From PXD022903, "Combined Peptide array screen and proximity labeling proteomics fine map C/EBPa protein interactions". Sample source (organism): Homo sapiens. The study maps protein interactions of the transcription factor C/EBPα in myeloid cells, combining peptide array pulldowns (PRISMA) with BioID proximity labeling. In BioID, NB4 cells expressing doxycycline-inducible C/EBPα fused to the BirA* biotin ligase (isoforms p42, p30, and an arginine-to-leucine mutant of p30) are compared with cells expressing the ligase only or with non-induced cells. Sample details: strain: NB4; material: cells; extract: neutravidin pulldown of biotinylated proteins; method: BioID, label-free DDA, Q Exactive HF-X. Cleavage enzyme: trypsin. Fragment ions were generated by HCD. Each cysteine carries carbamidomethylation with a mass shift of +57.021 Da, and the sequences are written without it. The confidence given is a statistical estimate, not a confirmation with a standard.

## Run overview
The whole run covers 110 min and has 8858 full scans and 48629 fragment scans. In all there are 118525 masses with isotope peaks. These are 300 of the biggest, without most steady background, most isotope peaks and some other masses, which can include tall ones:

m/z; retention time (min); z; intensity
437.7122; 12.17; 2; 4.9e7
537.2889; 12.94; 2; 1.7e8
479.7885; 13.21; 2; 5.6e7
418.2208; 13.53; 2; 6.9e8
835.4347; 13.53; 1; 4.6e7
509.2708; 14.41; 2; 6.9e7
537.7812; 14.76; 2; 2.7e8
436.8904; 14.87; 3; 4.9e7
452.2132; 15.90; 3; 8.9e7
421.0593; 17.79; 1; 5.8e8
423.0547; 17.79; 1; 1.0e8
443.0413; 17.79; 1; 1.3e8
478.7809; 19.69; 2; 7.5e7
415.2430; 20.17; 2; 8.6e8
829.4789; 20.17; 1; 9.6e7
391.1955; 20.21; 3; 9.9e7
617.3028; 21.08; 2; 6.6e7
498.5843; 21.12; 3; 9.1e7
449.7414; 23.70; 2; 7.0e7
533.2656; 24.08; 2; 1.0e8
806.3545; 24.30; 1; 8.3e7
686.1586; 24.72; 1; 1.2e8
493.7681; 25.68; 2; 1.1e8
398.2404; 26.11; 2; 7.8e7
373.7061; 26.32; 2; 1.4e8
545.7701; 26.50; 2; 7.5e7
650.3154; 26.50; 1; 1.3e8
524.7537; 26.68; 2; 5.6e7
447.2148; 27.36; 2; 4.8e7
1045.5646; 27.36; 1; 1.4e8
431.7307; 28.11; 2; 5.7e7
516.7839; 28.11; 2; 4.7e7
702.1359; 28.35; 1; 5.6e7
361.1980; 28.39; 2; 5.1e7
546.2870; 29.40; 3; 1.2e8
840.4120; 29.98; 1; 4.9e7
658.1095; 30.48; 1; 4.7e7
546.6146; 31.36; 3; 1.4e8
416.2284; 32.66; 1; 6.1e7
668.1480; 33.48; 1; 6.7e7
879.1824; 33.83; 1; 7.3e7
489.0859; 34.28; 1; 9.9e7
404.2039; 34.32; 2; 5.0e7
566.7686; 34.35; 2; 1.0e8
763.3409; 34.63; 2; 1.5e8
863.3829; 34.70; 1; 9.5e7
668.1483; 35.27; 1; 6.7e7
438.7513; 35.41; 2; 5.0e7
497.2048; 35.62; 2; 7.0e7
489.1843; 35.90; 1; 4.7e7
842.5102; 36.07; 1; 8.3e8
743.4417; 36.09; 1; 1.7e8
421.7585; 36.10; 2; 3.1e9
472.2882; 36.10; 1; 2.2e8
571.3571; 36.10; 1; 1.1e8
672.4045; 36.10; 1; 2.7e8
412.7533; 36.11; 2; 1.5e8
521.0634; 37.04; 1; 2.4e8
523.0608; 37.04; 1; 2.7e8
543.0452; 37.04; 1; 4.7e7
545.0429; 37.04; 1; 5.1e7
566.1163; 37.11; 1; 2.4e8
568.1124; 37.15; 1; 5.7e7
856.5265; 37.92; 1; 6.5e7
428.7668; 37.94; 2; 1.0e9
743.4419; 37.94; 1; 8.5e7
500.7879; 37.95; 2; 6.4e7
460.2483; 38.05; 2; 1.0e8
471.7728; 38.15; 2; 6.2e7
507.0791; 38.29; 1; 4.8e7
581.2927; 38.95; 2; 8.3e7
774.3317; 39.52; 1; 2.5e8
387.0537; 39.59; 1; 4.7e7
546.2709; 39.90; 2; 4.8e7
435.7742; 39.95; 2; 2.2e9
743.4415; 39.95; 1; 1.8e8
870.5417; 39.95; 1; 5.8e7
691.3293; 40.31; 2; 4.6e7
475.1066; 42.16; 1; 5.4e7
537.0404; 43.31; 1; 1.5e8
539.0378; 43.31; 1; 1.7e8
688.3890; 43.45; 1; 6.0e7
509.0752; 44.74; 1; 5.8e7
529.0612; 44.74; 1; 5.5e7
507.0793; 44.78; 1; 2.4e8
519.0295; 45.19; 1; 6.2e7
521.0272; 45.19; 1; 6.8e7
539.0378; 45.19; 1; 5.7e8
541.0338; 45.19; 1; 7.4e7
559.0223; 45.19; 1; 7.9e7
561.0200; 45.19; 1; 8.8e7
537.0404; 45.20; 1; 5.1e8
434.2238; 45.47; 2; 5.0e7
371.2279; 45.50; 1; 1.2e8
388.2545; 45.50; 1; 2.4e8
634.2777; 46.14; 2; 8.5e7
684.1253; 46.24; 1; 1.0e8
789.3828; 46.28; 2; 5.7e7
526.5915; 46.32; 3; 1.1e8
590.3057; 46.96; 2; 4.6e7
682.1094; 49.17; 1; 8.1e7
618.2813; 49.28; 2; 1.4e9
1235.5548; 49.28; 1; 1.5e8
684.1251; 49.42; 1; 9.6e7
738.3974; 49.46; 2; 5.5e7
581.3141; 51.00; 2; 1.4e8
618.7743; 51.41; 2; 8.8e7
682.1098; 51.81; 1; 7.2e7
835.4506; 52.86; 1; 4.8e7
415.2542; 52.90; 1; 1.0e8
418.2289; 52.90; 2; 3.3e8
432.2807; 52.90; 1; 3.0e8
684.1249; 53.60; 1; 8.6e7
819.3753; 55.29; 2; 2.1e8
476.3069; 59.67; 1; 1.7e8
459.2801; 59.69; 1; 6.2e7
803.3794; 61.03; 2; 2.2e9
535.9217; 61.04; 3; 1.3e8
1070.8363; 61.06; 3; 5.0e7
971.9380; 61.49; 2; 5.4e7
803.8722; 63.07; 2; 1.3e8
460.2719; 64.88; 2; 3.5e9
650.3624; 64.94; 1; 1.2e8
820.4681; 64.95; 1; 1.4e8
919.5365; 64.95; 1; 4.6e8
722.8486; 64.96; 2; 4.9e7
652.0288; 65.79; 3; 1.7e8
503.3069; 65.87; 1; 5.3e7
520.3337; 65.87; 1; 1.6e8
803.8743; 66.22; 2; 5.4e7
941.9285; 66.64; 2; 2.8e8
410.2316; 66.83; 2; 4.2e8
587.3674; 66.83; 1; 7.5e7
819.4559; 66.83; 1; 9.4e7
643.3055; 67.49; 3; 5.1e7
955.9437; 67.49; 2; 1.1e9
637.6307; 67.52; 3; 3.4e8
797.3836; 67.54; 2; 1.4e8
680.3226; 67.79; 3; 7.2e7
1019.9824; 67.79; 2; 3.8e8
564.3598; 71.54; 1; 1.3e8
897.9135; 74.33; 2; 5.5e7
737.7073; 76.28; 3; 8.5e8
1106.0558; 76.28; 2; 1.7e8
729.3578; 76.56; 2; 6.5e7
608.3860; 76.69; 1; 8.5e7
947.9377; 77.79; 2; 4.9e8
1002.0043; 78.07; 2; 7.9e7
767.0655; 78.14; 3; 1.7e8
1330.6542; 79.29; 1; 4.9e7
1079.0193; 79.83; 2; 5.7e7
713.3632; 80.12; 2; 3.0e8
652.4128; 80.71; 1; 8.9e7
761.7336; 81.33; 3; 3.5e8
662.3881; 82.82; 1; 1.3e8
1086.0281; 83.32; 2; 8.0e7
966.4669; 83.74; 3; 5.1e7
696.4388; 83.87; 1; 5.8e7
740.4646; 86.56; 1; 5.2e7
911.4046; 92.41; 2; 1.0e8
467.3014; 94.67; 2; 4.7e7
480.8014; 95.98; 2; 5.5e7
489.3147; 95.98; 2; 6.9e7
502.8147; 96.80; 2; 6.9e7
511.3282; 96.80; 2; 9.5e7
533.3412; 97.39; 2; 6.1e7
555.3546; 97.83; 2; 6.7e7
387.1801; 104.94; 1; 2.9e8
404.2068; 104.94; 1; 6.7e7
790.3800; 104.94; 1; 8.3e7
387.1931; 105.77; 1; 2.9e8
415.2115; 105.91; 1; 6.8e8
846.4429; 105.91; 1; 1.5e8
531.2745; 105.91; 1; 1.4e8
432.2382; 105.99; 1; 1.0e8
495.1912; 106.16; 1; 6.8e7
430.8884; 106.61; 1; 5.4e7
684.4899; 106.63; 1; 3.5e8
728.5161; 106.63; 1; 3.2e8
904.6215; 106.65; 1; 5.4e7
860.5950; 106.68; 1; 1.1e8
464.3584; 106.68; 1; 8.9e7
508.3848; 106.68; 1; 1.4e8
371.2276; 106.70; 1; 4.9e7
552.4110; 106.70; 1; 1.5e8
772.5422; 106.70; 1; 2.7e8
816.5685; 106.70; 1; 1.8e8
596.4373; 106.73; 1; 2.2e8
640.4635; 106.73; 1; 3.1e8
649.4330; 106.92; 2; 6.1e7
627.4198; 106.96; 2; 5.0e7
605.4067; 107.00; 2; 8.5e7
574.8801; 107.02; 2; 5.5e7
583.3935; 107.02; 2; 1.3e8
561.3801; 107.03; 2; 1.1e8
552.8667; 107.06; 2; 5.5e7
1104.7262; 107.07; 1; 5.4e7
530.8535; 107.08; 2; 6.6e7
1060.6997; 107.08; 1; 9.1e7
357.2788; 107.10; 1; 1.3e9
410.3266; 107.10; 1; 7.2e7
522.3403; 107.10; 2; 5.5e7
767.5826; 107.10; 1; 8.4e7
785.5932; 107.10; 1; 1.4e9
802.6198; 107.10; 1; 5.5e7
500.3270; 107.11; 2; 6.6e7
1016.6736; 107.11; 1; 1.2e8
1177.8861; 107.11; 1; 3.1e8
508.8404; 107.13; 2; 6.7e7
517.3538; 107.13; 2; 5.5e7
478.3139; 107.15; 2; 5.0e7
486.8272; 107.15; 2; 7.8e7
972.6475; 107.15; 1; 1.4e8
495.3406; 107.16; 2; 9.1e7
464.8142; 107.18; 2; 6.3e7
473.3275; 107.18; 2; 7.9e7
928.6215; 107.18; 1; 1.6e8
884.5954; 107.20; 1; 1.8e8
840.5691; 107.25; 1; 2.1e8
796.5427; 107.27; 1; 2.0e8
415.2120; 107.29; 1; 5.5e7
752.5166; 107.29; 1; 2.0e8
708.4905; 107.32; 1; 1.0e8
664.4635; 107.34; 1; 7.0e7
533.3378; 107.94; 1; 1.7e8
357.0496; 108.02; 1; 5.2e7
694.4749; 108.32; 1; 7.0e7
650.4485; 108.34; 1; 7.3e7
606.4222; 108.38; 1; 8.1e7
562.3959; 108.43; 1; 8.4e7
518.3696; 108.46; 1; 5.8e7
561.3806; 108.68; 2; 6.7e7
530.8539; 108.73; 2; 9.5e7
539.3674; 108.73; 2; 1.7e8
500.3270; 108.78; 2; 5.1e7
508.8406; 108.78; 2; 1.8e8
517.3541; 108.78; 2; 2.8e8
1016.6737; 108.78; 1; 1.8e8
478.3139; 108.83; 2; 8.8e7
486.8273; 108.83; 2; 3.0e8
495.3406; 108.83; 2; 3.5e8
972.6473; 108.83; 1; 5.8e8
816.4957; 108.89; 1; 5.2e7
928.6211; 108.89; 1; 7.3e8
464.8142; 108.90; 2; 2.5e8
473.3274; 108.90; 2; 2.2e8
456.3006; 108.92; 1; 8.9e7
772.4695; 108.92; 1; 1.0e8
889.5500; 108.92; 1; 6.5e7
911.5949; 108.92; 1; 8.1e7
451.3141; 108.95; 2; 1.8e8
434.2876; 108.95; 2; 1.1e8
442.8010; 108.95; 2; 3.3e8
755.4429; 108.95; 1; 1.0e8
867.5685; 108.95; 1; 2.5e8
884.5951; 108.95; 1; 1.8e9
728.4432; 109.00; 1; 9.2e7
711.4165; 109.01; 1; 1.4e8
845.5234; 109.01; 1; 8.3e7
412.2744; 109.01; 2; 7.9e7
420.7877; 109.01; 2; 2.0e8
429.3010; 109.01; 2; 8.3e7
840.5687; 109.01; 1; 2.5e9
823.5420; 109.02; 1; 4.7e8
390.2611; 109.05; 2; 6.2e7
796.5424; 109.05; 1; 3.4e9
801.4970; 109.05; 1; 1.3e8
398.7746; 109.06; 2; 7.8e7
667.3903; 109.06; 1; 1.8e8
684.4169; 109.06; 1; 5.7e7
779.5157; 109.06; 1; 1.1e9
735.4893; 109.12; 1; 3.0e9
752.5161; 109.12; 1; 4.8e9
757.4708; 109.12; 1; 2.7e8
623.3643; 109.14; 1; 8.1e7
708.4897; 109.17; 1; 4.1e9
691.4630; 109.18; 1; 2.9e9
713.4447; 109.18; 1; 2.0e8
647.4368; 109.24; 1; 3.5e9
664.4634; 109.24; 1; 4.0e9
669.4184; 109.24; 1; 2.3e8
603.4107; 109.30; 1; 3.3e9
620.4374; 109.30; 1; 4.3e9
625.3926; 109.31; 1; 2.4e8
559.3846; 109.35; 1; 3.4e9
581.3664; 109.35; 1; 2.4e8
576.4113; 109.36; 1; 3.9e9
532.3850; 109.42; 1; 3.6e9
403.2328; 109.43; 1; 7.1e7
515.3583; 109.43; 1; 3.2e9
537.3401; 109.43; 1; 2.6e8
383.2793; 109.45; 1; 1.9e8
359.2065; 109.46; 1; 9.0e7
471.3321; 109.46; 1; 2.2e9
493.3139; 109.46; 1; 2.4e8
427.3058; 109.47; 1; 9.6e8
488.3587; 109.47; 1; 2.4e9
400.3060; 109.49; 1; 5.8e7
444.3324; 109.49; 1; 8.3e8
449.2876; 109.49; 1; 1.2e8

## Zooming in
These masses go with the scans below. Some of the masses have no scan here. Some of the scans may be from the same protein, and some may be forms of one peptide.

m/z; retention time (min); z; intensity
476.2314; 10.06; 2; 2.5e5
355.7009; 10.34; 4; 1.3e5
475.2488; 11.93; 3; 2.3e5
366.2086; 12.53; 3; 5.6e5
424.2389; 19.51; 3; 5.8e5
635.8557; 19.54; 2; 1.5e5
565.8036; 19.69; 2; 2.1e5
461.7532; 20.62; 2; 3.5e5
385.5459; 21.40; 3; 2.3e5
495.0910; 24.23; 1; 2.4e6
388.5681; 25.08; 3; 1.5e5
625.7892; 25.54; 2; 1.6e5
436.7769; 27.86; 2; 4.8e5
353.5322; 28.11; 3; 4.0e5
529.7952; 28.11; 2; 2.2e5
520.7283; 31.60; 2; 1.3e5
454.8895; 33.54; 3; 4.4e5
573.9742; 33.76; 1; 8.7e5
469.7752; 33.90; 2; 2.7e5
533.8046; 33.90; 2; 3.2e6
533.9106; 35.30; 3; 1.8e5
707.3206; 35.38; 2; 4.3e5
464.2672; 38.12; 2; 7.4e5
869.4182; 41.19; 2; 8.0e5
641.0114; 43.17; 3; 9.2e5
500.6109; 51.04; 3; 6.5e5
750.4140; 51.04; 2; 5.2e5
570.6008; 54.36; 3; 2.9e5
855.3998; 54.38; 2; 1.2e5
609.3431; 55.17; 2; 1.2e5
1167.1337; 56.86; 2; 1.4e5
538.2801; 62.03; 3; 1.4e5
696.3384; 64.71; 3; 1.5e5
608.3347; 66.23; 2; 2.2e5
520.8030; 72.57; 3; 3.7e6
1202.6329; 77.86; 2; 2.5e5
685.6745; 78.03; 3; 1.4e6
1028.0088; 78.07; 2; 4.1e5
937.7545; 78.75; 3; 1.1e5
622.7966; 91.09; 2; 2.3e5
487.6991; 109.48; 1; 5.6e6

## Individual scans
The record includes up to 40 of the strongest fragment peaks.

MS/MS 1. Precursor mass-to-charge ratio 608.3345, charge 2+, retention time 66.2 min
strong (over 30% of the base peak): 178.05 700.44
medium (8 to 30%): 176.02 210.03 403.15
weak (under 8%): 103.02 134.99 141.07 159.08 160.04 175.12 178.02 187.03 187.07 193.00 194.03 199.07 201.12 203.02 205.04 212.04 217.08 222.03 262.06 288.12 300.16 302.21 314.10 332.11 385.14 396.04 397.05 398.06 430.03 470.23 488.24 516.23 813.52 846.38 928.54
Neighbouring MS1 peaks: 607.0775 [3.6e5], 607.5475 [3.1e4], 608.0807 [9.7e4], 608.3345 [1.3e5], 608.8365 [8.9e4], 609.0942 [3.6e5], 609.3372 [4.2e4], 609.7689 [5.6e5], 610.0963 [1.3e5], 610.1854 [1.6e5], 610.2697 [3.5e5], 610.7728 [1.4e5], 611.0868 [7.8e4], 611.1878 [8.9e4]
Peak assignments: y1 at 175.12, y6 at 700.44, y7 at 813.52, y8 at 928.54, b2 at 187.07, b3 at 288.12, b4 at 403.15, b5 at 516.23, b4-18 at 385.14, a2 at 159.08, a5 at 488.24, internal-PTT at 300.16, internal-DTD-18 at 314.10, internal-DTD at 332.11
Call: ADTDIPTTLIR (secure, 99%)
Protein: Protein Red (IK, Q13123)

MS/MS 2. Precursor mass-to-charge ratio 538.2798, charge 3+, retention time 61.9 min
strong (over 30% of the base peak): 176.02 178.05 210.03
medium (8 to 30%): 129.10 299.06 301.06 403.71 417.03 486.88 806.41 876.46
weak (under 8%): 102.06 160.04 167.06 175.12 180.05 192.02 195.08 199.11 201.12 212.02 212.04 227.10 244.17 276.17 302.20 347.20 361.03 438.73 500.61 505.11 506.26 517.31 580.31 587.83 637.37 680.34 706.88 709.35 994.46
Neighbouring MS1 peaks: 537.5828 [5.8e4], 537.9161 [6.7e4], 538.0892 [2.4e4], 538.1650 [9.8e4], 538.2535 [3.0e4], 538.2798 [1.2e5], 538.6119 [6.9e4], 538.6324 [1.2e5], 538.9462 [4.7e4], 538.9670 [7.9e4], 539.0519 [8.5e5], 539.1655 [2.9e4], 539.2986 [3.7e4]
Peak assignments: y1 at 175.12, y4 at 580.31, y5 at 709.35, y6 at 806.41, y6^2 at 403.71, b4 at 506.26, E immonium at 102.06
Call: KETFLTSPEELYR (probable, 90%)
Protein: Activator of 90 kDa heat shock protein ATPase homolog 1 (AHSA1, O95433)

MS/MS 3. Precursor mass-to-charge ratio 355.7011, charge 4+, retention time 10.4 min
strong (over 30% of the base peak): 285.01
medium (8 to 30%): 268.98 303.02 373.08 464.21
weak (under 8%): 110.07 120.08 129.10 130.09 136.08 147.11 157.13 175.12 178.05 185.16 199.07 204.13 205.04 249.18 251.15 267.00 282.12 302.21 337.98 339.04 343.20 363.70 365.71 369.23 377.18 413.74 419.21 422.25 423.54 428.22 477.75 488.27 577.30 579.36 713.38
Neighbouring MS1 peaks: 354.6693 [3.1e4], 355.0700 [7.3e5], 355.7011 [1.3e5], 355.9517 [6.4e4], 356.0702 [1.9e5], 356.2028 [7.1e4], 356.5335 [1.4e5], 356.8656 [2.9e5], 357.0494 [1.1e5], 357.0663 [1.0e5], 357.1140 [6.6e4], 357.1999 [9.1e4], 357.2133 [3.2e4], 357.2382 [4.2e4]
Peak assignments: y1 at 175.12, y3 at 377.18, y4 at 464.21, y5 at 577.30, b7^2 at 365.71, b8^2 at 422.25, b7-17 at 713.38, b8-17^2 at 413.74, H immonium at 110.07
Call: KGRPPGHILSSDR (probable, 90%)
Protein: Deoxynucleotidyltransferase terminal-interacting protein 1 (DNTTIP1, Q9H147)

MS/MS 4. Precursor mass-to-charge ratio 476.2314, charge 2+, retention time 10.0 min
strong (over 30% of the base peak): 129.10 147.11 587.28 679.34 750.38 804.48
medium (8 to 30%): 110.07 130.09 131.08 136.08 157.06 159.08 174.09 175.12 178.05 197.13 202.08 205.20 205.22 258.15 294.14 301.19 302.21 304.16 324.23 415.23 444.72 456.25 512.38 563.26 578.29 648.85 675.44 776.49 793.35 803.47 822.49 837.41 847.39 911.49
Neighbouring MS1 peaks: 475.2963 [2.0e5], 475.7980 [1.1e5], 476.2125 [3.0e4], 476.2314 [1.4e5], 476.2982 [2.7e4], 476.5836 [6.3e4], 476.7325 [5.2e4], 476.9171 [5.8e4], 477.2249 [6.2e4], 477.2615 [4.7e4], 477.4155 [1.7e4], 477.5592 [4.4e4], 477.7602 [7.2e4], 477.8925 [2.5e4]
Peak assignments: y1 at 147.11, y3 at 301.19, y4 at 415.23, y5 at 578.29, y6 at 679.34, y7 at 750.38, y8 at 837.41, b2 at 202.08, y1-18 at 129.10, y1-17 at 130.09, a2 at 174.09, Y immonium at 136.08
Call: NSATYNGPK (secure, 99%)
Protein: Transcription initiation factor TFIID subunit 1 (TAF1, P21675) (or a close relative)

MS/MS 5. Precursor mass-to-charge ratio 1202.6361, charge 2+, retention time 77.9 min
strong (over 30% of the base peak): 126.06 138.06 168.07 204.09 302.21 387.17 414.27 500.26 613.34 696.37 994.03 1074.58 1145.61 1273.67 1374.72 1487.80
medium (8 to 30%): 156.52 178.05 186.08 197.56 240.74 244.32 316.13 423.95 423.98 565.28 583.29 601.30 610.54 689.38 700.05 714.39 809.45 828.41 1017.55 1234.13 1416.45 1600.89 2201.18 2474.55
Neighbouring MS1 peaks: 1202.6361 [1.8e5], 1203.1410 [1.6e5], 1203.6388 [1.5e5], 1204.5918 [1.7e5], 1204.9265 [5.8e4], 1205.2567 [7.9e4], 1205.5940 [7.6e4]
Peak assignments: y4 at 414.27, y7 at 689.38, y11 at 1017.55, y12 at 1074.58, y13 at 1145.61, y14 at 1273.67, y15 at 1374.72, y16 at 1487.80, y17 at 1600.89, y21^2 at 994.03, b6 at 601.30, b7 at 714.39, b6-18 at 583.29, b7-18 at 696.37, b8-18 at 809.45, ox HexNAc fragment at 138.06, ox HexNAc-2H2O at 168.07, ox HexNAc-H2O at 186.08, ox HexNAc at 204.09, Y0 at 2201.18, internal-PMS at 316.13, internal-PMSA at 387.17, internal-PMSAI at 500.26, internal-PMSAII at 613.34
Call: TIPMSAIITQAGATGVTSSPGIK with O-linked sugar of composition HexNAc1 (+203.079 Da) (unlocalised) (probable, 90%)
Protein: Host cell factor 1 (HCFC1, P51610)

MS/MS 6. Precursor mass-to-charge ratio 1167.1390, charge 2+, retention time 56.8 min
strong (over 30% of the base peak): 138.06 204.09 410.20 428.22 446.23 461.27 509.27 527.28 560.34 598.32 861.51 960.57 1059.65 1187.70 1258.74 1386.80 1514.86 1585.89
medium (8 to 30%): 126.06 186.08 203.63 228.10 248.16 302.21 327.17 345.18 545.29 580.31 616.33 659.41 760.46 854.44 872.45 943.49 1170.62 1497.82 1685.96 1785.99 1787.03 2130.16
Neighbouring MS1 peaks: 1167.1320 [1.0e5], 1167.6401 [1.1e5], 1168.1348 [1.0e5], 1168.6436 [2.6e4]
Peak assignments: y2 at 248.16, y5 at 461.27, y6 at 560.34, y7 at 659.41, y8 at 760.46, y9 at 861.51, y10 at 960.57, y11 at 1059.65, y12 at 1187.70, y13 at 1258.74, y14 at 1386.80, y15 at 1514.86, y16 at 1585.89, y18 at 1785.99, b4 at 345.18, b5 at 446.23, b6 at 545.29, b7 at 616.33, b9 at 872.45, b10 at 943.49, b12 at 1170.62, y15-17 at 1497.82, b3-18 at 228.10, b4-18 at 327.17, b5-18 at 428.22, b6-18 at 527.28, b7-18 at 598.32, b9-18 at 854.44, ox HexNAc fragment at 138.06, ox HexNAc-H2O at 186.08, ox HexNAc at 204.09, Y0 at 2130.16
Call: SGTVTVAQQAQVVTTVVGGVTK + O-linked sugar of composition HexNAc1 (+203.079 Da) (site open) (probable, 90%)
Protein: Host cell factor 1 (HCFC1, P51610)

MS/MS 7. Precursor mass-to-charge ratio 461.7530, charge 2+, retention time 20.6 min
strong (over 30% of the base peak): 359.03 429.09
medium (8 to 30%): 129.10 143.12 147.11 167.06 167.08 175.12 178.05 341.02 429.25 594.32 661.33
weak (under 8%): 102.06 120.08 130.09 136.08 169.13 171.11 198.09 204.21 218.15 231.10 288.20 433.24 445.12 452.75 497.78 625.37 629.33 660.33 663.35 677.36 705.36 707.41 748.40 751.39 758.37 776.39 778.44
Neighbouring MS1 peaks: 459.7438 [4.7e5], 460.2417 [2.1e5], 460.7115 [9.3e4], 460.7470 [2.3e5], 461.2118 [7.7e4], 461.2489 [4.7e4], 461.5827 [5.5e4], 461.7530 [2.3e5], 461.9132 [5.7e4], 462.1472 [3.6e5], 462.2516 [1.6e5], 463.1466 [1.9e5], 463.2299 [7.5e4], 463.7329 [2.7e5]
Peak assignments: y1 at 147.11, y4 at 594.32, b6 at 776.39, y1-18 at 129.10, y1-17 at 130.09, y5-18 at 705.36, b6-18 at 758.37, a6 at 748.40, precursor-18^2 at 452.75, E immonium at 102.06
Call: KAETW[Dioxidation]KK (outside chance, 30%); alternatively TNKMTSLK (outside chance, 10%)
The fragments do not clearly separate these candidates.
Protein: Serine/threonine-protein kinase 38-like (STK38L, Q9Y2H1), if the peptide is right

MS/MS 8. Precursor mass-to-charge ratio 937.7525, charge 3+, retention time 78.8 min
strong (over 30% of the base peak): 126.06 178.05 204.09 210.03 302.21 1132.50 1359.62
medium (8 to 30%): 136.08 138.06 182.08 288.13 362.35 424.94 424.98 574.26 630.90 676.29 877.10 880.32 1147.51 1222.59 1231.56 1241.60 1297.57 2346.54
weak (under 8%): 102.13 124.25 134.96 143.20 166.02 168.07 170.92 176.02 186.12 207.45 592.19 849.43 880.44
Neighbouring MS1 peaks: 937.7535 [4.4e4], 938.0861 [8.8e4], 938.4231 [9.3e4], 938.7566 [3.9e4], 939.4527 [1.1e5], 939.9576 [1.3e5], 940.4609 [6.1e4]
Peak assignments: y11 at 1231.56, y12 at 1359.62, b10 at 1147.51, b10^2 at 574.26, Y immonium at 136.08
Call: SYHSFQPGSRCGSQSFSSYSAVMPR selected as M+1 (outside chance, 35%)
Protein: Keratin, type II cuticular Hb2 (KRT82, Q9NSB4) (or a close relative), a common contaminant, if the peptide is right

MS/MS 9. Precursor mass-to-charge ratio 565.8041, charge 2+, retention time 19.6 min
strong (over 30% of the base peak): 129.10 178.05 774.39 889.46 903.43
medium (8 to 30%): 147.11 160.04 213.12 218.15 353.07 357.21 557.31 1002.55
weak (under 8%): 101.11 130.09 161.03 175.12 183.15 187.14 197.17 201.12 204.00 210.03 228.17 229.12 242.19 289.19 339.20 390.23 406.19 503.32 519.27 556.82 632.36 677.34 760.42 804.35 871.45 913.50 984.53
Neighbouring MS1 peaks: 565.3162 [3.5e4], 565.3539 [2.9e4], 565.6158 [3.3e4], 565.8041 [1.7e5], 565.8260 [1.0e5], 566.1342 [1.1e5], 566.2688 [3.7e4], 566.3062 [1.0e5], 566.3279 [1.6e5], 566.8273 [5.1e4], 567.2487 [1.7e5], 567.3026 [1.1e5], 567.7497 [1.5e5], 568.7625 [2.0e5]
Peak assignments: y1 at 175.12, y3 at 406.19, y4 at 519.27, y6 at 677.34, y7 at 774.39, y8 at 903.43, b2 at 228.17, b3 at 357.21, b3-18 at 339.20, a1 at 101.11
Call: KVEPSALACR (secure, 99%)
Protein: Lysine-specific demethylase 3A (KDM3A, Q9Y4C1)
Probable co-eluting peptide: KIEQELTAAK [z=2] - y1 at 147.11, y2 at 218.15, b2 at 242.19, y3 at 289.19, y4 at 390.23, y5 at 503.32, y6 at 632.36, y7 at 760.42, y8 at 889.46, b8 at 913.50, y9 at 1002.55

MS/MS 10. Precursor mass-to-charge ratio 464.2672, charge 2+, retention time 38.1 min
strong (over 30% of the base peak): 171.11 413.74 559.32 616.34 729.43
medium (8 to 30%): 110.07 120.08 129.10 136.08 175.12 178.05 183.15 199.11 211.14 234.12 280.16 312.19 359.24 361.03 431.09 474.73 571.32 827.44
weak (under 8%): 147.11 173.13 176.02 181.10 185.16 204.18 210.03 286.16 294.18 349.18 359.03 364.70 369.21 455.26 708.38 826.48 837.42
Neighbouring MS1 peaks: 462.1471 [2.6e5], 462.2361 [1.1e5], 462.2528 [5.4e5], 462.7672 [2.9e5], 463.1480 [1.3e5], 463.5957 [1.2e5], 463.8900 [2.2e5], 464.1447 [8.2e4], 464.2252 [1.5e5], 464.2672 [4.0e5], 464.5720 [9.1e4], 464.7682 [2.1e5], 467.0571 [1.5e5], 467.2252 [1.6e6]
Peak assignments: y1 at 175.12, y3 at 349.18, y5 at 559.32, y5^2 at 280.16, y6 at 616.34, y7 at 729.43, y8 at 826.48, y8^2 at 413.74, b2 at 199.11, b3 at 312.19, b4 at 369.21, b2-18 at 181.10, b3-18 at 294.18, a2 at 171.11, precursor-18^2 at 455.26, internal-PL-28 at 183.15, internal-PL at 211.14
Call: TPLGPLSSR (secure, 99%)
Protein: Forkhead box protein K2 (FOXK2, Q01167)
Probable co-eluting peptide: NFYQEHPDLAR [z=3] - y3 at 359.24, y5 at 571.32, y6 at 708.38, y7 at 837.42

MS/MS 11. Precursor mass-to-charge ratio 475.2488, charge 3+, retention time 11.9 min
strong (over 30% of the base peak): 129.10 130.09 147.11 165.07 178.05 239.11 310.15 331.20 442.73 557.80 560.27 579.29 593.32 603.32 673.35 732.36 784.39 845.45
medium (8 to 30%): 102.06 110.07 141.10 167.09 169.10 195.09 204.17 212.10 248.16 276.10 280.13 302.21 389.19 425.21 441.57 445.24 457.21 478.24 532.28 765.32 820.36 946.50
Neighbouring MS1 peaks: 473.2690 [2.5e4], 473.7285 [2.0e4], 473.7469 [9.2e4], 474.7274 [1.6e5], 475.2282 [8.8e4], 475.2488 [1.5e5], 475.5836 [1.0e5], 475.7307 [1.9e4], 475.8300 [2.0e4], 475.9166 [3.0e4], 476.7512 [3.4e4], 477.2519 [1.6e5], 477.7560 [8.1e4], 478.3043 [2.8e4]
Peak assignments: y1 at 147.11, y5 at 532.28, y6 at 603.32, y7 at 732.36, y8 at 845.45, y9 at 946.50, y11^2 at 557.80, y12^2 at 593.32, y13^3 at 441.57, b2 at 239.11, b3 at 310.15, b5 at 478.24, b6 at 579.29, y1-18 at 129.10, y1-17 at 130.09, internal-AP-28 at 141.10, internal-AP at 169.10, E immonium at 102.06, H immonium at 110.07
Call: THAPATLEADRGGK (secure, 99%)
Protein: Activator of 90 kDa heat shock protein ATPase homolog 1 (AHSA1, O95433)

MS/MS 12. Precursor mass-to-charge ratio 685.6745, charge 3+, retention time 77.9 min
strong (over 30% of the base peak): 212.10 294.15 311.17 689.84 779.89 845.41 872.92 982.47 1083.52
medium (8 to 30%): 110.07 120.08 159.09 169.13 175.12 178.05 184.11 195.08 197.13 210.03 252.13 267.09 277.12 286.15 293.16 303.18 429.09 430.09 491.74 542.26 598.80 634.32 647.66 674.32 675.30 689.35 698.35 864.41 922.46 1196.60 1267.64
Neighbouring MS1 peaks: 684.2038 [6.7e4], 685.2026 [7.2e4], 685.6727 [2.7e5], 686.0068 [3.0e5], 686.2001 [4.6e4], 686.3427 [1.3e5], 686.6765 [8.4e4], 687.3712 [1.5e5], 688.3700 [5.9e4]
Peak assignments: y1 at 175.12, y2 at 303.18, y5 at 675.30, y7 at 845.41, y8 at 982.47, y8^2 at 491.74, y9 at 1083.52, y9^2 at 542.26, y10 at 1196.60, y10^2 at 598.80, y12^2 at 698.35, y13^2 at 779.89, y14^2 at 872.92, y15^2 at 922.46, y16^3 at 647.66, b2 at 212.10, b3 at 311.17, y2-17 at 286.15, y12-18^2 at 689.35, y12-17^2 at 689.84, y14-17^2 at 864.41, b2-17 at 195.08, b3-18 at 293.16, b3-17 at 294.15, a2 at 184.11, internal-PV-28 at 169.13, internal-PV at 197.13, H immonium at 110.07, W immonium at 159.09
Call: NPVWYQALTHGLNEEQR (secure, 99%)
Protein: Importin-7 (IPO7, O95373)

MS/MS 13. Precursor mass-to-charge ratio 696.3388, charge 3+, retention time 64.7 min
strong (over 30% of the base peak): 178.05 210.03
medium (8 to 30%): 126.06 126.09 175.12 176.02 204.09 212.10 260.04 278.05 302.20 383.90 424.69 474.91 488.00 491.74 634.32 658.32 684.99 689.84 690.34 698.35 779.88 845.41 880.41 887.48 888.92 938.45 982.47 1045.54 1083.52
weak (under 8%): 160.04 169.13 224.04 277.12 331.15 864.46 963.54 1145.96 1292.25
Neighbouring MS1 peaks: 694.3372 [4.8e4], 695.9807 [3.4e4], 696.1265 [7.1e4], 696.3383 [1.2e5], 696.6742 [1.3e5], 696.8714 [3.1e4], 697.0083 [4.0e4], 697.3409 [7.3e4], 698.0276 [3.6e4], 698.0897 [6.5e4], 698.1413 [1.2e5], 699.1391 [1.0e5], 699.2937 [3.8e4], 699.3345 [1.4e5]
Compared with scan 12, the neutral mass is about 31.99 Da heavier. Recurring here: scan 12's b2, y1, y7, y8, y8^2, y9, y12^2 and y13^2. Moved by the same mass, divided by the ion's charge: scan 12's y14^2 to 888.92, y15^2 to 938.45, y16^3 to 658.32.
Peak assignments: y1 at 175.12, y7 at 845.41, y8 at 982.47, y8^2 at 491.74, y9 at 1083.52, y11^2 at 634.32, y12^2 at 698.35, y13^2 at 779.88, y14^2 at 888.92, y15^2 at 938.45, y16^3 at 658.32, b2 at 212.10, y12-17^2 at 689.84, y14-17^2 at 880.41, precursor-18^3 at 690.34
Call: NPVW[Dioxidation]YQALTHGLNEEQR (probable, 90%)
Protein: Importin-7 (IPO7, O95373)

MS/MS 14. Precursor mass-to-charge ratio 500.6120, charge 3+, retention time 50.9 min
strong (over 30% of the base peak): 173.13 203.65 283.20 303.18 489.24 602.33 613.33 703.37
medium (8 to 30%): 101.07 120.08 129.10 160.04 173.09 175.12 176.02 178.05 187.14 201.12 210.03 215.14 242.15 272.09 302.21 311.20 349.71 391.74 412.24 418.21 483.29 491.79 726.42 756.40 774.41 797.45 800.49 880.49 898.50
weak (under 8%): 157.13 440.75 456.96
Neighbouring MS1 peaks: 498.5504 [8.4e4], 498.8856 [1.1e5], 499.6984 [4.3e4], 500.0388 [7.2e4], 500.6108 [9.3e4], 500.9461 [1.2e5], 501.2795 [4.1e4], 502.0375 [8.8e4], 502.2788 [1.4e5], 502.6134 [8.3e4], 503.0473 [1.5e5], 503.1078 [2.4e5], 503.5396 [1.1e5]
Peak assignments: y1 at 175.12, y2 at 303.18, y3 at 418.21, y4 at 489.24, y5 at 602.33, y6 at 703.37, y7 at 774.41, b5 at 613.33, b6 at 726.42, b7 at 797.45, b8 at 898.50, y7-18 at 756.40, b8-18 at 880.49, b8-18^2 at 440.75, internal-AT at 173.09, internal-TL-28 at 187.14, internal-TL at 215.14, internal-QL at 242.15, Q immonium at 101.07
Call: KQLQDIATLADQR (secure, 99%)
Protein: Importin-7 (IPO7, O95373)

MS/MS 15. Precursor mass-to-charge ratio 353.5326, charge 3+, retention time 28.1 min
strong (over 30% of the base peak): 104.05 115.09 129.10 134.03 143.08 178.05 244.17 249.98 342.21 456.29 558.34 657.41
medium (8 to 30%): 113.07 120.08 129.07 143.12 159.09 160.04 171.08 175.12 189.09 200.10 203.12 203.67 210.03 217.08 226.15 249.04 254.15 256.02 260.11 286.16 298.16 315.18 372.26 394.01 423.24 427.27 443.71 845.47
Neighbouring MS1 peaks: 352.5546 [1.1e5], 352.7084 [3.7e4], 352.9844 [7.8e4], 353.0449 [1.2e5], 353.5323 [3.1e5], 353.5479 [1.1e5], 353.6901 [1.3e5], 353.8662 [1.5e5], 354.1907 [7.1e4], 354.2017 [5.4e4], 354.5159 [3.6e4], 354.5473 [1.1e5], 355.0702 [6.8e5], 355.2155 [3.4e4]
Peak assignments: y2 at 244.17, y3 at 372.26, y4 at 558.34, y5 at 657.41, y7 at 845.47, y7^2 at 423.24, b2 at 143.08, y1-18 at 129.10, y2-18 at 226.15, a2 at 115.09, internal-AAG at 200.10, internal-AGM at 260.11, M immonium at 104.05, W immonium at 159.09
Call: AAAGMVWKPK (secure, 99%)
Protein: Deoxynucleotidyltransferase terminal-interacting protein 1 (DNTTIP1, Q9H147)

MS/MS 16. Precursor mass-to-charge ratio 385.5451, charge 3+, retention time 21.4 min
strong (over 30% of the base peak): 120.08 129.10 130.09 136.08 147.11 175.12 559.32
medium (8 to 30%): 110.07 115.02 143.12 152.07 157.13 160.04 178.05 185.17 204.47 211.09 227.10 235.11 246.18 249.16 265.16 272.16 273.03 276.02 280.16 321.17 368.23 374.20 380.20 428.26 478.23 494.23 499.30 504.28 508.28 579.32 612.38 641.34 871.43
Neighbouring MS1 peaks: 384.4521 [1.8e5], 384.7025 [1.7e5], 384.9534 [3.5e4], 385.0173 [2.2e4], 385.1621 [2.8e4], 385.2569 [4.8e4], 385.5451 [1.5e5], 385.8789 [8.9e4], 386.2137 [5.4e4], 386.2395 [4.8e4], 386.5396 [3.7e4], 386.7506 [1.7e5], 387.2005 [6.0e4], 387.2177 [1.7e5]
Peak assignments: y1 at 147.11, y2 at 246.18, y4 at 508.28, y1-18 at 129.10, y1-17 at 130.09, b2-17 at 227.10, F immonium at 120.08
Call: KDFQKDFVK (probable, 90%)
Protein: General transcription factor II-I (GTF2I, P78347)
Probable co-eluting peptide: SALAPGVR [z=2] - y1 at 175.12, b3 at 272.16, y4 at 428.26, y5 at 499.30, y6 at 612.38

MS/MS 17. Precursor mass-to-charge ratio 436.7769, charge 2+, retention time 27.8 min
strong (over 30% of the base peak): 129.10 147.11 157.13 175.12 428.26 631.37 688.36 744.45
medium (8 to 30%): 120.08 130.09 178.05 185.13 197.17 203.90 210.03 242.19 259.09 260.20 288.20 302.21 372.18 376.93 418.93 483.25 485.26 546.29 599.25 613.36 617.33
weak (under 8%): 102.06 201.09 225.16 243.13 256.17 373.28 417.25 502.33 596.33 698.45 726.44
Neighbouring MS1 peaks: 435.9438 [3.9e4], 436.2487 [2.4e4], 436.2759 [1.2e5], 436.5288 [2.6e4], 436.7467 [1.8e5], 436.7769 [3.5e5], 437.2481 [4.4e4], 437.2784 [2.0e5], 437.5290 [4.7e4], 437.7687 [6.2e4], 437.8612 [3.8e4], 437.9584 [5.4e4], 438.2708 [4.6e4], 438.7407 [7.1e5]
Peak assignments: y1 at 147.11, y2 at 260.20, y3 at 373.28, y4 at 502.33, y5 at 631.37, y6 at 744.45, b2 at 242.19, b5 at 613.36, b6 at 726.44, y1-18 at 129.10, y1-17 at 130.09, b2-17 at 225.16, b4-17 at 483.25, b5-17 at 596.33, a6 at 698.45, precursor-17^2 at 428.26, internal-IEE at 372.18, internal-IEEI at 485.26, E immonium at 102.06
Call: KIEEILK (secure, 99%)
Protein: Protein TASOR (TASOR, Q9UK61)
Probable co-eluting peptide: ALAAEEIR [z=2] - y1 at 175.12, b2 at 185.13, b3 at 256.17, y2 at 288.20, y3 at 417.25, y4 at 546.29, y5 at 617.33, y6 at 688.36

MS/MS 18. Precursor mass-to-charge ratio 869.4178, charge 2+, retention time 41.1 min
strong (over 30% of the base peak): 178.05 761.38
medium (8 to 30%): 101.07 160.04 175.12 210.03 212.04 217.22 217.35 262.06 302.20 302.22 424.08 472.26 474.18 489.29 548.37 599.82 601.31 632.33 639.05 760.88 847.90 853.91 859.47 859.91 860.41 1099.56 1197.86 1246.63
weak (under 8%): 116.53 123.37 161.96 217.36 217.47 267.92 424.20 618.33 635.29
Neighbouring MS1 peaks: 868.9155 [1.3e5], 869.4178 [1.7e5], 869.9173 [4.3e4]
Peak assignments: no assignments
Call: unassigned

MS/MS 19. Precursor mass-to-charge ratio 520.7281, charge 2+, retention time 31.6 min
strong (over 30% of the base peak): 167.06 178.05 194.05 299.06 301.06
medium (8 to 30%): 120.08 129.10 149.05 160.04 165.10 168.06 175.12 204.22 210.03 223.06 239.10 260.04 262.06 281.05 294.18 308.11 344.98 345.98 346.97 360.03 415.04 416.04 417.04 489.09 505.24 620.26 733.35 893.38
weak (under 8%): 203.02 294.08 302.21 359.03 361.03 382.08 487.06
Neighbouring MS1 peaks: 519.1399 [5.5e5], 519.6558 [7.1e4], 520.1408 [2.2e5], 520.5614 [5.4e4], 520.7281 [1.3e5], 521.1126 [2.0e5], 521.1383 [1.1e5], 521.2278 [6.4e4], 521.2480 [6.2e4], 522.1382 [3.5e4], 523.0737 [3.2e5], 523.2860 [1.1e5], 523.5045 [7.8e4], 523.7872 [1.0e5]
Peak assignments: y1 at 175.12, y4 at 505.24, y5 at 620.26, y6 at 733.35, y7 at 893.38, b2 at 308.11, F immonium at 120.08
Call: FCIDSENR (probable, 90%)
Protein: Serine/threonine-protein kinase 38-like (STK38L, Q9Y2H1)

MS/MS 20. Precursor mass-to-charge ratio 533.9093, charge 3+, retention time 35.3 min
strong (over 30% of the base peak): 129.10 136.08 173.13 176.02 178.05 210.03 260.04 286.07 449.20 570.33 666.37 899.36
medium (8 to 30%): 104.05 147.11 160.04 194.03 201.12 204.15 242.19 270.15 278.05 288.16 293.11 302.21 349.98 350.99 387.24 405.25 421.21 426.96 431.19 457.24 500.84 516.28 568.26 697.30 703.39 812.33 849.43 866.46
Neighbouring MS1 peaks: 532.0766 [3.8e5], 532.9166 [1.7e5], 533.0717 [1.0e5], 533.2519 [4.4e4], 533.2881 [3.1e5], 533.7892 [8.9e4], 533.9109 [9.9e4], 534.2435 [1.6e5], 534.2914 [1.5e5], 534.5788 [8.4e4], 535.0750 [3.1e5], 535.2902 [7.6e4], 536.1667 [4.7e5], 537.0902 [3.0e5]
Peak assignments: y1 at 147.11, y4 at 568.26, y5 at 697.30, y6 at 812.33, y7 at 899.36, b4 at 457.24, b5 at 570.33, y1-18 at 129.10, M immonium at 104.05
Call: KAEQLMSDENCFK (secure, 99%)
Protein: Paired amphipathic helix protein Sin3a (SIN3A, Q96ST3)

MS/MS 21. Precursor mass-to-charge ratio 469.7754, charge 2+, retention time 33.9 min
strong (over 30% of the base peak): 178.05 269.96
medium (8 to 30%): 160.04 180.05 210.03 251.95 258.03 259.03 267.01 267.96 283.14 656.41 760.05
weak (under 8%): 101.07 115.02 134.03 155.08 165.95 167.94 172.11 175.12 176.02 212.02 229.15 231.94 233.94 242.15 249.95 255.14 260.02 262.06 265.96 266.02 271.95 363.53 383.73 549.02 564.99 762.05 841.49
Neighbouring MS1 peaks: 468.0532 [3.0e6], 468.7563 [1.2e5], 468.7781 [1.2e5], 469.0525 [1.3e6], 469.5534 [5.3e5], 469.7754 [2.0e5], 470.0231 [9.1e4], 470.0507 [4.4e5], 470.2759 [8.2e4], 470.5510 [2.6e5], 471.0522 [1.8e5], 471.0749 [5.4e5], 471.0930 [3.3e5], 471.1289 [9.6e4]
Peak assignments: y1 at 175.12, y6 at 656.41, y8 at 841.49, b2 at 155.08, b3 at 283.14, y7-18^2 at 383.73, a3 at 255.14, Q immonium at 101.07
Call: PGQPGTILR (uncertain, 40%)
Protein: Host cell factor 1 (HCFC1, P51610), if the peptide is right

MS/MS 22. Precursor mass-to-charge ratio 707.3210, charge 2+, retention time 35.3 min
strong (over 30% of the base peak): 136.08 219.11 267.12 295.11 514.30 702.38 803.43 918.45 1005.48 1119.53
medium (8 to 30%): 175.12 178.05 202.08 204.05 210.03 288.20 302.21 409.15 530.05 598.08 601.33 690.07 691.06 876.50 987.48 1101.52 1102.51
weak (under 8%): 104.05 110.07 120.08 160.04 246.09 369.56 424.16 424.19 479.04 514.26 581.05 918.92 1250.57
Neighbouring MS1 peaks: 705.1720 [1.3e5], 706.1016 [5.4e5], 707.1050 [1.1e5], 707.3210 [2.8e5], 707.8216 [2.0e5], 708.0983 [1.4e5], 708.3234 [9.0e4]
Peak assignments: y1 at 175.12, y2 at 288.20, y4 at 514.30, y5 at 601.33, y6 at 702.38, y7 at 803.43, y8 at 918.45, y9 at 1005.48, y10 at 1119.53, y11 at 1250.57, b2 at 295.11, b3 at 409.15, y9-18 at 987.48, y10-18 at 1101.52, y10-17 at 1102.51, a2 at 267.12, internal-NS at 202.08, internal-MN at 246.09, M immonium at 104.05, Y immonium at 136.08
Call: YMNSDTTSPELR (secure, 99%)
Protein: Paired amphipathic helix protein Sin3a (SIN3A, Q96ST3)

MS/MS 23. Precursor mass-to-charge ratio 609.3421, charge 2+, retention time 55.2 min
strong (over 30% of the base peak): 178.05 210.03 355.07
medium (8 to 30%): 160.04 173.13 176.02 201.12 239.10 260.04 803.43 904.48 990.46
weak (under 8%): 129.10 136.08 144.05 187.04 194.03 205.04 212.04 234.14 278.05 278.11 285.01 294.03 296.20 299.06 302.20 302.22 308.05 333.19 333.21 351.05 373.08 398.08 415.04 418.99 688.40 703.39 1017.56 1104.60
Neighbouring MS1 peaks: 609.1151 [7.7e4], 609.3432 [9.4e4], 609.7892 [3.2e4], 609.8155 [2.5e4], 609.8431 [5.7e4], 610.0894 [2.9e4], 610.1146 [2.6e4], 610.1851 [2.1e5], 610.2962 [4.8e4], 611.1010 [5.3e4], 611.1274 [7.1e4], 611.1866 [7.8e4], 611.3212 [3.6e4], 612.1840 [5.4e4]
Peak assignments: y2 at 234.14, y3 at 333.21, y6 at 688.40, y7 at 803.43, y8 at 904.48, y9 at 1017.56, y10 at 1104.60, b2 at 201.12, y1-18 at 129.10, b3-18 at 296.20, a2 at 173.13
Call: LSLTDNQIVSK (secure, 99%)
Protein: Lysine-specific demethylase 3A (KDM3A, Q9Y4C1)

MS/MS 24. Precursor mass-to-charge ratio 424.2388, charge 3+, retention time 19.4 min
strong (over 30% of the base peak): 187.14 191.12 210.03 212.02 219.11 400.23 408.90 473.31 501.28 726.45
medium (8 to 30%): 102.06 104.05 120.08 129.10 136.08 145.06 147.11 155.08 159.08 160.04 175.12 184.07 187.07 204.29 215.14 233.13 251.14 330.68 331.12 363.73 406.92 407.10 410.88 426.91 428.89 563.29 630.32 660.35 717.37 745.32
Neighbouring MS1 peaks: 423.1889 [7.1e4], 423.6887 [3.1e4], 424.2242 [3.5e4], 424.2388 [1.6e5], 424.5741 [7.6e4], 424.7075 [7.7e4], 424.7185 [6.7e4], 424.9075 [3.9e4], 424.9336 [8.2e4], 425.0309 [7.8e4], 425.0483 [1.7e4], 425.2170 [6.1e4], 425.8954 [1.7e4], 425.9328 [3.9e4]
Peak assignments: y1 at 147.11, y4 at 473.31, y7 at 726.45, y7^2 at 363.73, b2 at 215.14, y1-18 at 129.10, a2 at 187.14, internal-GSGE at 331.12, E immonium at 102.06
Call: TIGSGEPGVPTKK (probable, 90%)
Protein: RNA-binding protein 26 (RBM26, Q5T8P6)

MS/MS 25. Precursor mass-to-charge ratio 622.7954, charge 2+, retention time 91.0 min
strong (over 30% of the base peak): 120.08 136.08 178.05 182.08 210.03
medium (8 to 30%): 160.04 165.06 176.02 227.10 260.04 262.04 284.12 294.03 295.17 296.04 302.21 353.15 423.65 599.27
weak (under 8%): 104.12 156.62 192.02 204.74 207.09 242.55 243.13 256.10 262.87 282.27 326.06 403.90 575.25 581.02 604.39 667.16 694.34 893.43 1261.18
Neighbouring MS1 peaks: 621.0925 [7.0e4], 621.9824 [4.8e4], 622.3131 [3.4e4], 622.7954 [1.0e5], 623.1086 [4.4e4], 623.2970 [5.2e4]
Peak assignments: no assignments
Call: no peptide assigned

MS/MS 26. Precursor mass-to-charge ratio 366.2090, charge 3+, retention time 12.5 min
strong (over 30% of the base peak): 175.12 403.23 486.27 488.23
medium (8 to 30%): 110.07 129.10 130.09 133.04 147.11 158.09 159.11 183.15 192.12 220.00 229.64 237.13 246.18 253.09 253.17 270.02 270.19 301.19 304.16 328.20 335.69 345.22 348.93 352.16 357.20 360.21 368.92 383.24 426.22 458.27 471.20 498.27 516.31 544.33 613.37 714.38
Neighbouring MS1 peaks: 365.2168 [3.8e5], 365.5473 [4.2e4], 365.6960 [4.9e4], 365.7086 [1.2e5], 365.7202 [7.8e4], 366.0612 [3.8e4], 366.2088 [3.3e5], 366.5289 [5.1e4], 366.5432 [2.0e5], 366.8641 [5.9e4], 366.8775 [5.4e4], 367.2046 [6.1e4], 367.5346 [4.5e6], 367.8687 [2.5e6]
Peak assignments: y1 at 147.11, y2 at 246.18, y3 at 383.24, y3^2 at 192.12, y4 at 498.27, b2 at 270.19, b4 at 486.27, b6 at 714.38, b7^2 at 426.22, y1-18 at 129.10, y1-17 at 130.09, b2-17 at 253.17, a4 at 458.27, precursor-18^3 at 360.21, internal-DHV at 352.16, H immonium at 110.07
Call: LRSEIDHVK (secure, 99%)
Protein: Keratin, type II cytoskeletal 6A (KRT6A, P02538) (or a close relative), a common contaminant

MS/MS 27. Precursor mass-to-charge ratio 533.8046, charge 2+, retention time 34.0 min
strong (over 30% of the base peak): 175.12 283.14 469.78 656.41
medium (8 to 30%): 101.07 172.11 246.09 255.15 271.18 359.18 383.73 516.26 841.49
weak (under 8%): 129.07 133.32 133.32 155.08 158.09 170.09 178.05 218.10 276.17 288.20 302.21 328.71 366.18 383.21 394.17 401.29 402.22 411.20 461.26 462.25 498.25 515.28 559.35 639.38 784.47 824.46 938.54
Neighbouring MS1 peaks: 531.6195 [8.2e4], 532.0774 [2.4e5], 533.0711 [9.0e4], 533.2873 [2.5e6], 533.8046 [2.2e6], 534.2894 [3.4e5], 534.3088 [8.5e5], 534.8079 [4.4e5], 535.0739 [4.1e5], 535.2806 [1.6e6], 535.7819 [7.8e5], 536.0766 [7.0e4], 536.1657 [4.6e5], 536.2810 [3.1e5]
Peak assignments: y1 at 175.12, y2 at 288.20, y3 at 401.29, y5 at 559.35, y6 at 656.41, y6^2 at 328.71, y7 at 784.47, y8 at 841.49, y9 at 938.54, y9^2 at 469.78, b2 at 129.07, b4 at 283.14, b5 at 411.20, y1-17 at 158.09, y2-17 at 271.18, y6-17 at 639.38, y7-18^2 at 383.73, y8-17 at 824.46, y9-17^2 at 461.26, b5-17 at 394.17, a2 at 101.07, a4 at 255.15, a5 at 383.21, internal-PG at 155.08
Call: GAPGQPGTILR (secure, 99%)
Protein: Host cell factor 1 (HCFC1, P51610)

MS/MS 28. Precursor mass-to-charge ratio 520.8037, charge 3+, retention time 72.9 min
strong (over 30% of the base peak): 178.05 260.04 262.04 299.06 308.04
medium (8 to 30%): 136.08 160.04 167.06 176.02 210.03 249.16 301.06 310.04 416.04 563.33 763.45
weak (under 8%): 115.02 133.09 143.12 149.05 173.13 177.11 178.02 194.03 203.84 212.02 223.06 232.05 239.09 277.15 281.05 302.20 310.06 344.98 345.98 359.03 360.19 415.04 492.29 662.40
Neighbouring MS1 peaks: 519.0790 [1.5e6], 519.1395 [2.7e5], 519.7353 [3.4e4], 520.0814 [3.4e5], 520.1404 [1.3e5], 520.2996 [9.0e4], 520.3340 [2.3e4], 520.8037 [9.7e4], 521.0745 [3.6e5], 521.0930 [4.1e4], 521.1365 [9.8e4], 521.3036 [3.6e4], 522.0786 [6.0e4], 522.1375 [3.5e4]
Peak assignments: no assignments
Call: unknown

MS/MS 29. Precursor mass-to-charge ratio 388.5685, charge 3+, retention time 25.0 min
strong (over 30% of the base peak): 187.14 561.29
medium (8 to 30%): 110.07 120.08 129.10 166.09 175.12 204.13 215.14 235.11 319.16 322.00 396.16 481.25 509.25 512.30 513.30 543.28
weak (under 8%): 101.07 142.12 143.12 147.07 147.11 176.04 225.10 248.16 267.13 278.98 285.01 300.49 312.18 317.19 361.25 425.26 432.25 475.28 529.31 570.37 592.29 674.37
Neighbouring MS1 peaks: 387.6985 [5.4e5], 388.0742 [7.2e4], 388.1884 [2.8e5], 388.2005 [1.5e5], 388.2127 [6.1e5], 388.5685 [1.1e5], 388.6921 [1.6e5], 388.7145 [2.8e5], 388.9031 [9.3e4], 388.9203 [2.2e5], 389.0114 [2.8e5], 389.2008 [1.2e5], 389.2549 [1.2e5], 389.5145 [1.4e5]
Peak assignments: y1 at 175.12, y5 at 570.37, y8^2 at 475.28, y8^3 at 317.19, b2 at 215.14, a2 at 187.14, H immonium at 110.07
Call: LTHELPGIKR (probable, 90%)
Protein: Deoxynucleotidyltransferase terminal-interacting protein 1 (DNTTIP1, Q9H147)

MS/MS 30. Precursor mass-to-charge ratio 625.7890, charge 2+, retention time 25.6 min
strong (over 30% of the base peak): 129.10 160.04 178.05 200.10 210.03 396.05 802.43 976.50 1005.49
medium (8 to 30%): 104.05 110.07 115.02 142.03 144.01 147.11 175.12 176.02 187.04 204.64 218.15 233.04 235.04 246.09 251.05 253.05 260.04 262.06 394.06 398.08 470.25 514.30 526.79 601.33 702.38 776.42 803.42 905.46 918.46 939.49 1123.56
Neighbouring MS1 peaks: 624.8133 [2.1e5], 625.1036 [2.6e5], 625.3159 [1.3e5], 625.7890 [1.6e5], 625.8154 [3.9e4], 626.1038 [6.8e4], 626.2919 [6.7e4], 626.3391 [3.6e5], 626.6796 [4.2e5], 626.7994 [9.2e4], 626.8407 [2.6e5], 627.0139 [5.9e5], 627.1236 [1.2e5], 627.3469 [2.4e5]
Against scan 22, this peptide measures about 163.06 Da lighter. Shared peaks include scan 22's y1, y4, y5, y6, y7, y8 and y9. Shifted by that mass: that scan's b3 to 246.09 (b2 here).
Peak assignments: y1 at 175.12, y4 at 514.30, y5 at 601.33, y6 at 702.38, y7 at 803.42, y8 at 918.46, y9 at 1005.49, b2 at 246.09, M immonium at 104.05
Call: MNSDTTSPELR (secure, 99%)
Protein: Paired amphipathic helix protein Sin3a (SIN3A, Q96ST3)

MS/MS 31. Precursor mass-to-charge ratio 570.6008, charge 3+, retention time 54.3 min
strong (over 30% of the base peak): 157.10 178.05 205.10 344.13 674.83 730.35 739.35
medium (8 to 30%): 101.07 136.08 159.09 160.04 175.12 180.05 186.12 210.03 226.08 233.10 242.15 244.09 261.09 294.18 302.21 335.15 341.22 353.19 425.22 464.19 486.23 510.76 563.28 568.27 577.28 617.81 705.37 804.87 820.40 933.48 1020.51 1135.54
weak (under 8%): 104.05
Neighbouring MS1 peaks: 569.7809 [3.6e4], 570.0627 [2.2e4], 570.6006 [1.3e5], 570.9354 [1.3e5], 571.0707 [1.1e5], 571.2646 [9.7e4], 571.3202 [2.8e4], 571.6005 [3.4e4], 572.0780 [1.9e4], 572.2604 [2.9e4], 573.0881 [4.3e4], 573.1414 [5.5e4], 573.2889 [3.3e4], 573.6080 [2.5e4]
Peak assignments: y1 at 175.12, y2 at 335.15, y3 at 464.19, y4 at 577.28, y5 at 705.37, y5^2 at 353.19, y6 at 820.40, y7 at 933.48, y8 at 1020.51, y8^2 at 510.76, y9 at 1135.54, y9^2 at 568.27, y10^2 at 617.81, y11^2 at 674.83, y12^2 at 739.35, y13^2 at 804.87, b2 at 233.10, y12-18^2 at 730.35, a2 at 205.10, internal-EN-18 at 226.08, internal-EN at 244.09, internal-ME at 261.09, M immonium at 104.05
Call: TMENVDSLDKLECR (secure, 99%)
Protein: Paired amphipathic helix protein Sin3a (SIN3A, Q96ST3)

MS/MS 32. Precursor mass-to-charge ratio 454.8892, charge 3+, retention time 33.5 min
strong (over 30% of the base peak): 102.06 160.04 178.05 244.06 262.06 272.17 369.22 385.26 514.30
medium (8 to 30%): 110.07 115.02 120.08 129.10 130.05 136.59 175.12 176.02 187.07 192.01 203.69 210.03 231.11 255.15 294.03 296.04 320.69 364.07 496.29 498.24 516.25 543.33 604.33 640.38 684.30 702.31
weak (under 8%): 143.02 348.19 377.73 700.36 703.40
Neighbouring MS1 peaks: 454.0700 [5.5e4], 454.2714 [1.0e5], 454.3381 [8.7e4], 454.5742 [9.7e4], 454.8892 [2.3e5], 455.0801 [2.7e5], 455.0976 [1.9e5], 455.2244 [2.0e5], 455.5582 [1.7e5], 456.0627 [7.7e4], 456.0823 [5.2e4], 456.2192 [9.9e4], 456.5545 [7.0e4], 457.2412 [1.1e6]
Peak assignments: y1 at 175.12, y2 at 272.17, y2^2 at 136.59, y3 at 385.26, y4 at 514.30, y6 at 700.36, y2-17 at 255.15, y4-18 at 496.29, b4-18 at 516.25, b6-18 at 702.31, a1 at 102.06, F immonium at 120.08
Call: EFKEEGEEIPR (secure, 99%)
Protein: Apoptotic chromatin condensation inducer in the nucleus (ACIN1, Q9UKV3)

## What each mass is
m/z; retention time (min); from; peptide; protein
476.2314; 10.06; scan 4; NSATYNGPK; TAF1 (or a close relative)
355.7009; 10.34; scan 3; KGRPPGHILSSDR; DNTTIP1
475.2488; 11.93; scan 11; THAPATLEADRGGK; AHSA1
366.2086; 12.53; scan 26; LRSEIDHVK; KRT6A (or a close relative), a contaminant
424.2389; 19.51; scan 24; TIGSGEPGVPTKK; RBM26
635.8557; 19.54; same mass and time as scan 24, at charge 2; TIGSGEPGVPTKK; RBM26
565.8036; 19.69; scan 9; KVEPSALACR; KDM3A
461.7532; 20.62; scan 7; KAETW[Dioxidation]KK (only a guess); STK38L, if the peptide is right
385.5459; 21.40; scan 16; KDFQKDFVK; GTF2I
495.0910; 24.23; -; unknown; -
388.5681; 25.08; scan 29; LTHELPGIKR; DNTTIP1
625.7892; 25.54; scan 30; MNSDTTSPELR; SIN3A
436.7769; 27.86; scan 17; KIEEILK; TASOR
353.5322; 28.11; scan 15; AAAGMVWKPK; DNTTIP1
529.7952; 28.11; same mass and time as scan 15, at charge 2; AAAGMVWKPK; DNTTIP1
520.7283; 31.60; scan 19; FCIDSENR; STK38L
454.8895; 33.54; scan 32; EFKEEGEEIPR; ACIN1
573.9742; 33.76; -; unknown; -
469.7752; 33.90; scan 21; PGQPGTILR (only a guess); HCFC1, if the peptide is right
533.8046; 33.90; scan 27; GAPGQPGTILR; HCFC1
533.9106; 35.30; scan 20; KAEQLMSDENCFK; SIN3A
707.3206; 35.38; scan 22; YMNSDTTSPELR; SIN3A
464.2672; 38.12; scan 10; TPLGPLSSR; FOXK2
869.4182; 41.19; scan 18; unknown; -
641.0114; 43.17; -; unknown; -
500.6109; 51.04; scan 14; KQLQDIATLADQR; IPO7
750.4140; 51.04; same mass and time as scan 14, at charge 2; KQLQDIATLADQR; IPO7
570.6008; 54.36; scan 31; TMENVDSLDKLECR; SIN3A
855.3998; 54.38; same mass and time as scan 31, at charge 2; TMENVDSLDKLECR; SIN3A
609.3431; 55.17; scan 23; LSLTDNQIVSK; KDM3A
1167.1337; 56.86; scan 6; SGTVTVAQQAQVVTTVVGGVTK, carrying O-linked sugar of composition HexNAc1 (+203.079 Da) at an undetermined site; HCFC1
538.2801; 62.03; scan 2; KETFLTSPEELYR; AHSA1
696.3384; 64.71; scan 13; NPVW[Dioxidation]YQALTHGLNEEQR; IPO7
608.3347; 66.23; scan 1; ADTDIPTTLIR; IK
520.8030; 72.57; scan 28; unknown; -
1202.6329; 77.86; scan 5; TIPMSAIITQAGATGVTSSPGIK and O-linked sugar of composition HexNAc1 (+203.079 Da), position not fixed by the fragments; HCFC1
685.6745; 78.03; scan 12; NPVWYQALTHGLNEEQR; IPO7
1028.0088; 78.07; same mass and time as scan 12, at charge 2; NPVWYQALTHGLNEEQR; IPO7
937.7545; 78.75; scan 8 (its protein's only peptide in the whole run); SYHSFQPGSRCGSQSFSSYSAVMPR selected as M+1 (only a guess); KRT82 (or a close relative), a contaminant, if the peptide is right (rests on one peptide)
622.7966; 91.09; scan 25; unknown; -
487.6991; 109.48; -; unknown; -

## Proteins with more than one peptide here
- Scans 2 and 11: 2 peptides of Activator of 90 kDa heat shock protein ATPase homolog 1 (AHSA1, O95433). These scans cover residues 212-224 and 236-249 of its 338 residues.
- Scans 3, 15 and 29: 3 peptides of Deoxynucleotidyltransferase terminal-interacting protein 1 (DNTTIP1, Q9H147). These scans cover residues 139-148 and 168-190 of its 329 residues.
- Scans 5, 6 and 27: 3 peptides of Host cell factor 1 (HCFC1, P51610). These scans cover residues 638-659, 771-793 and 837-847 of its 2035 residues. Scan 21 may belong here too.
- Scans 9 and 23: 2 peptides of Lysine-specific demethylase 3A (KDM3A, Q9Y4C1). These scans cover residues 158-168 and 471-480 of its 1321 residues.
- Scans 12, 13 and 14: 2 peptides of Importin-7 (IPO7, O95373). These scans cover residues 973-1002 of its 1038 residues.
- Scans 20, 22, 30 and 31: 4 peptides of Paired amphipathic helix protein Sin3a (SIN3A, Q96ST3). These scans cover residues 1053-1065, 1105-1116 and 1155-1168 of its 1273 residues.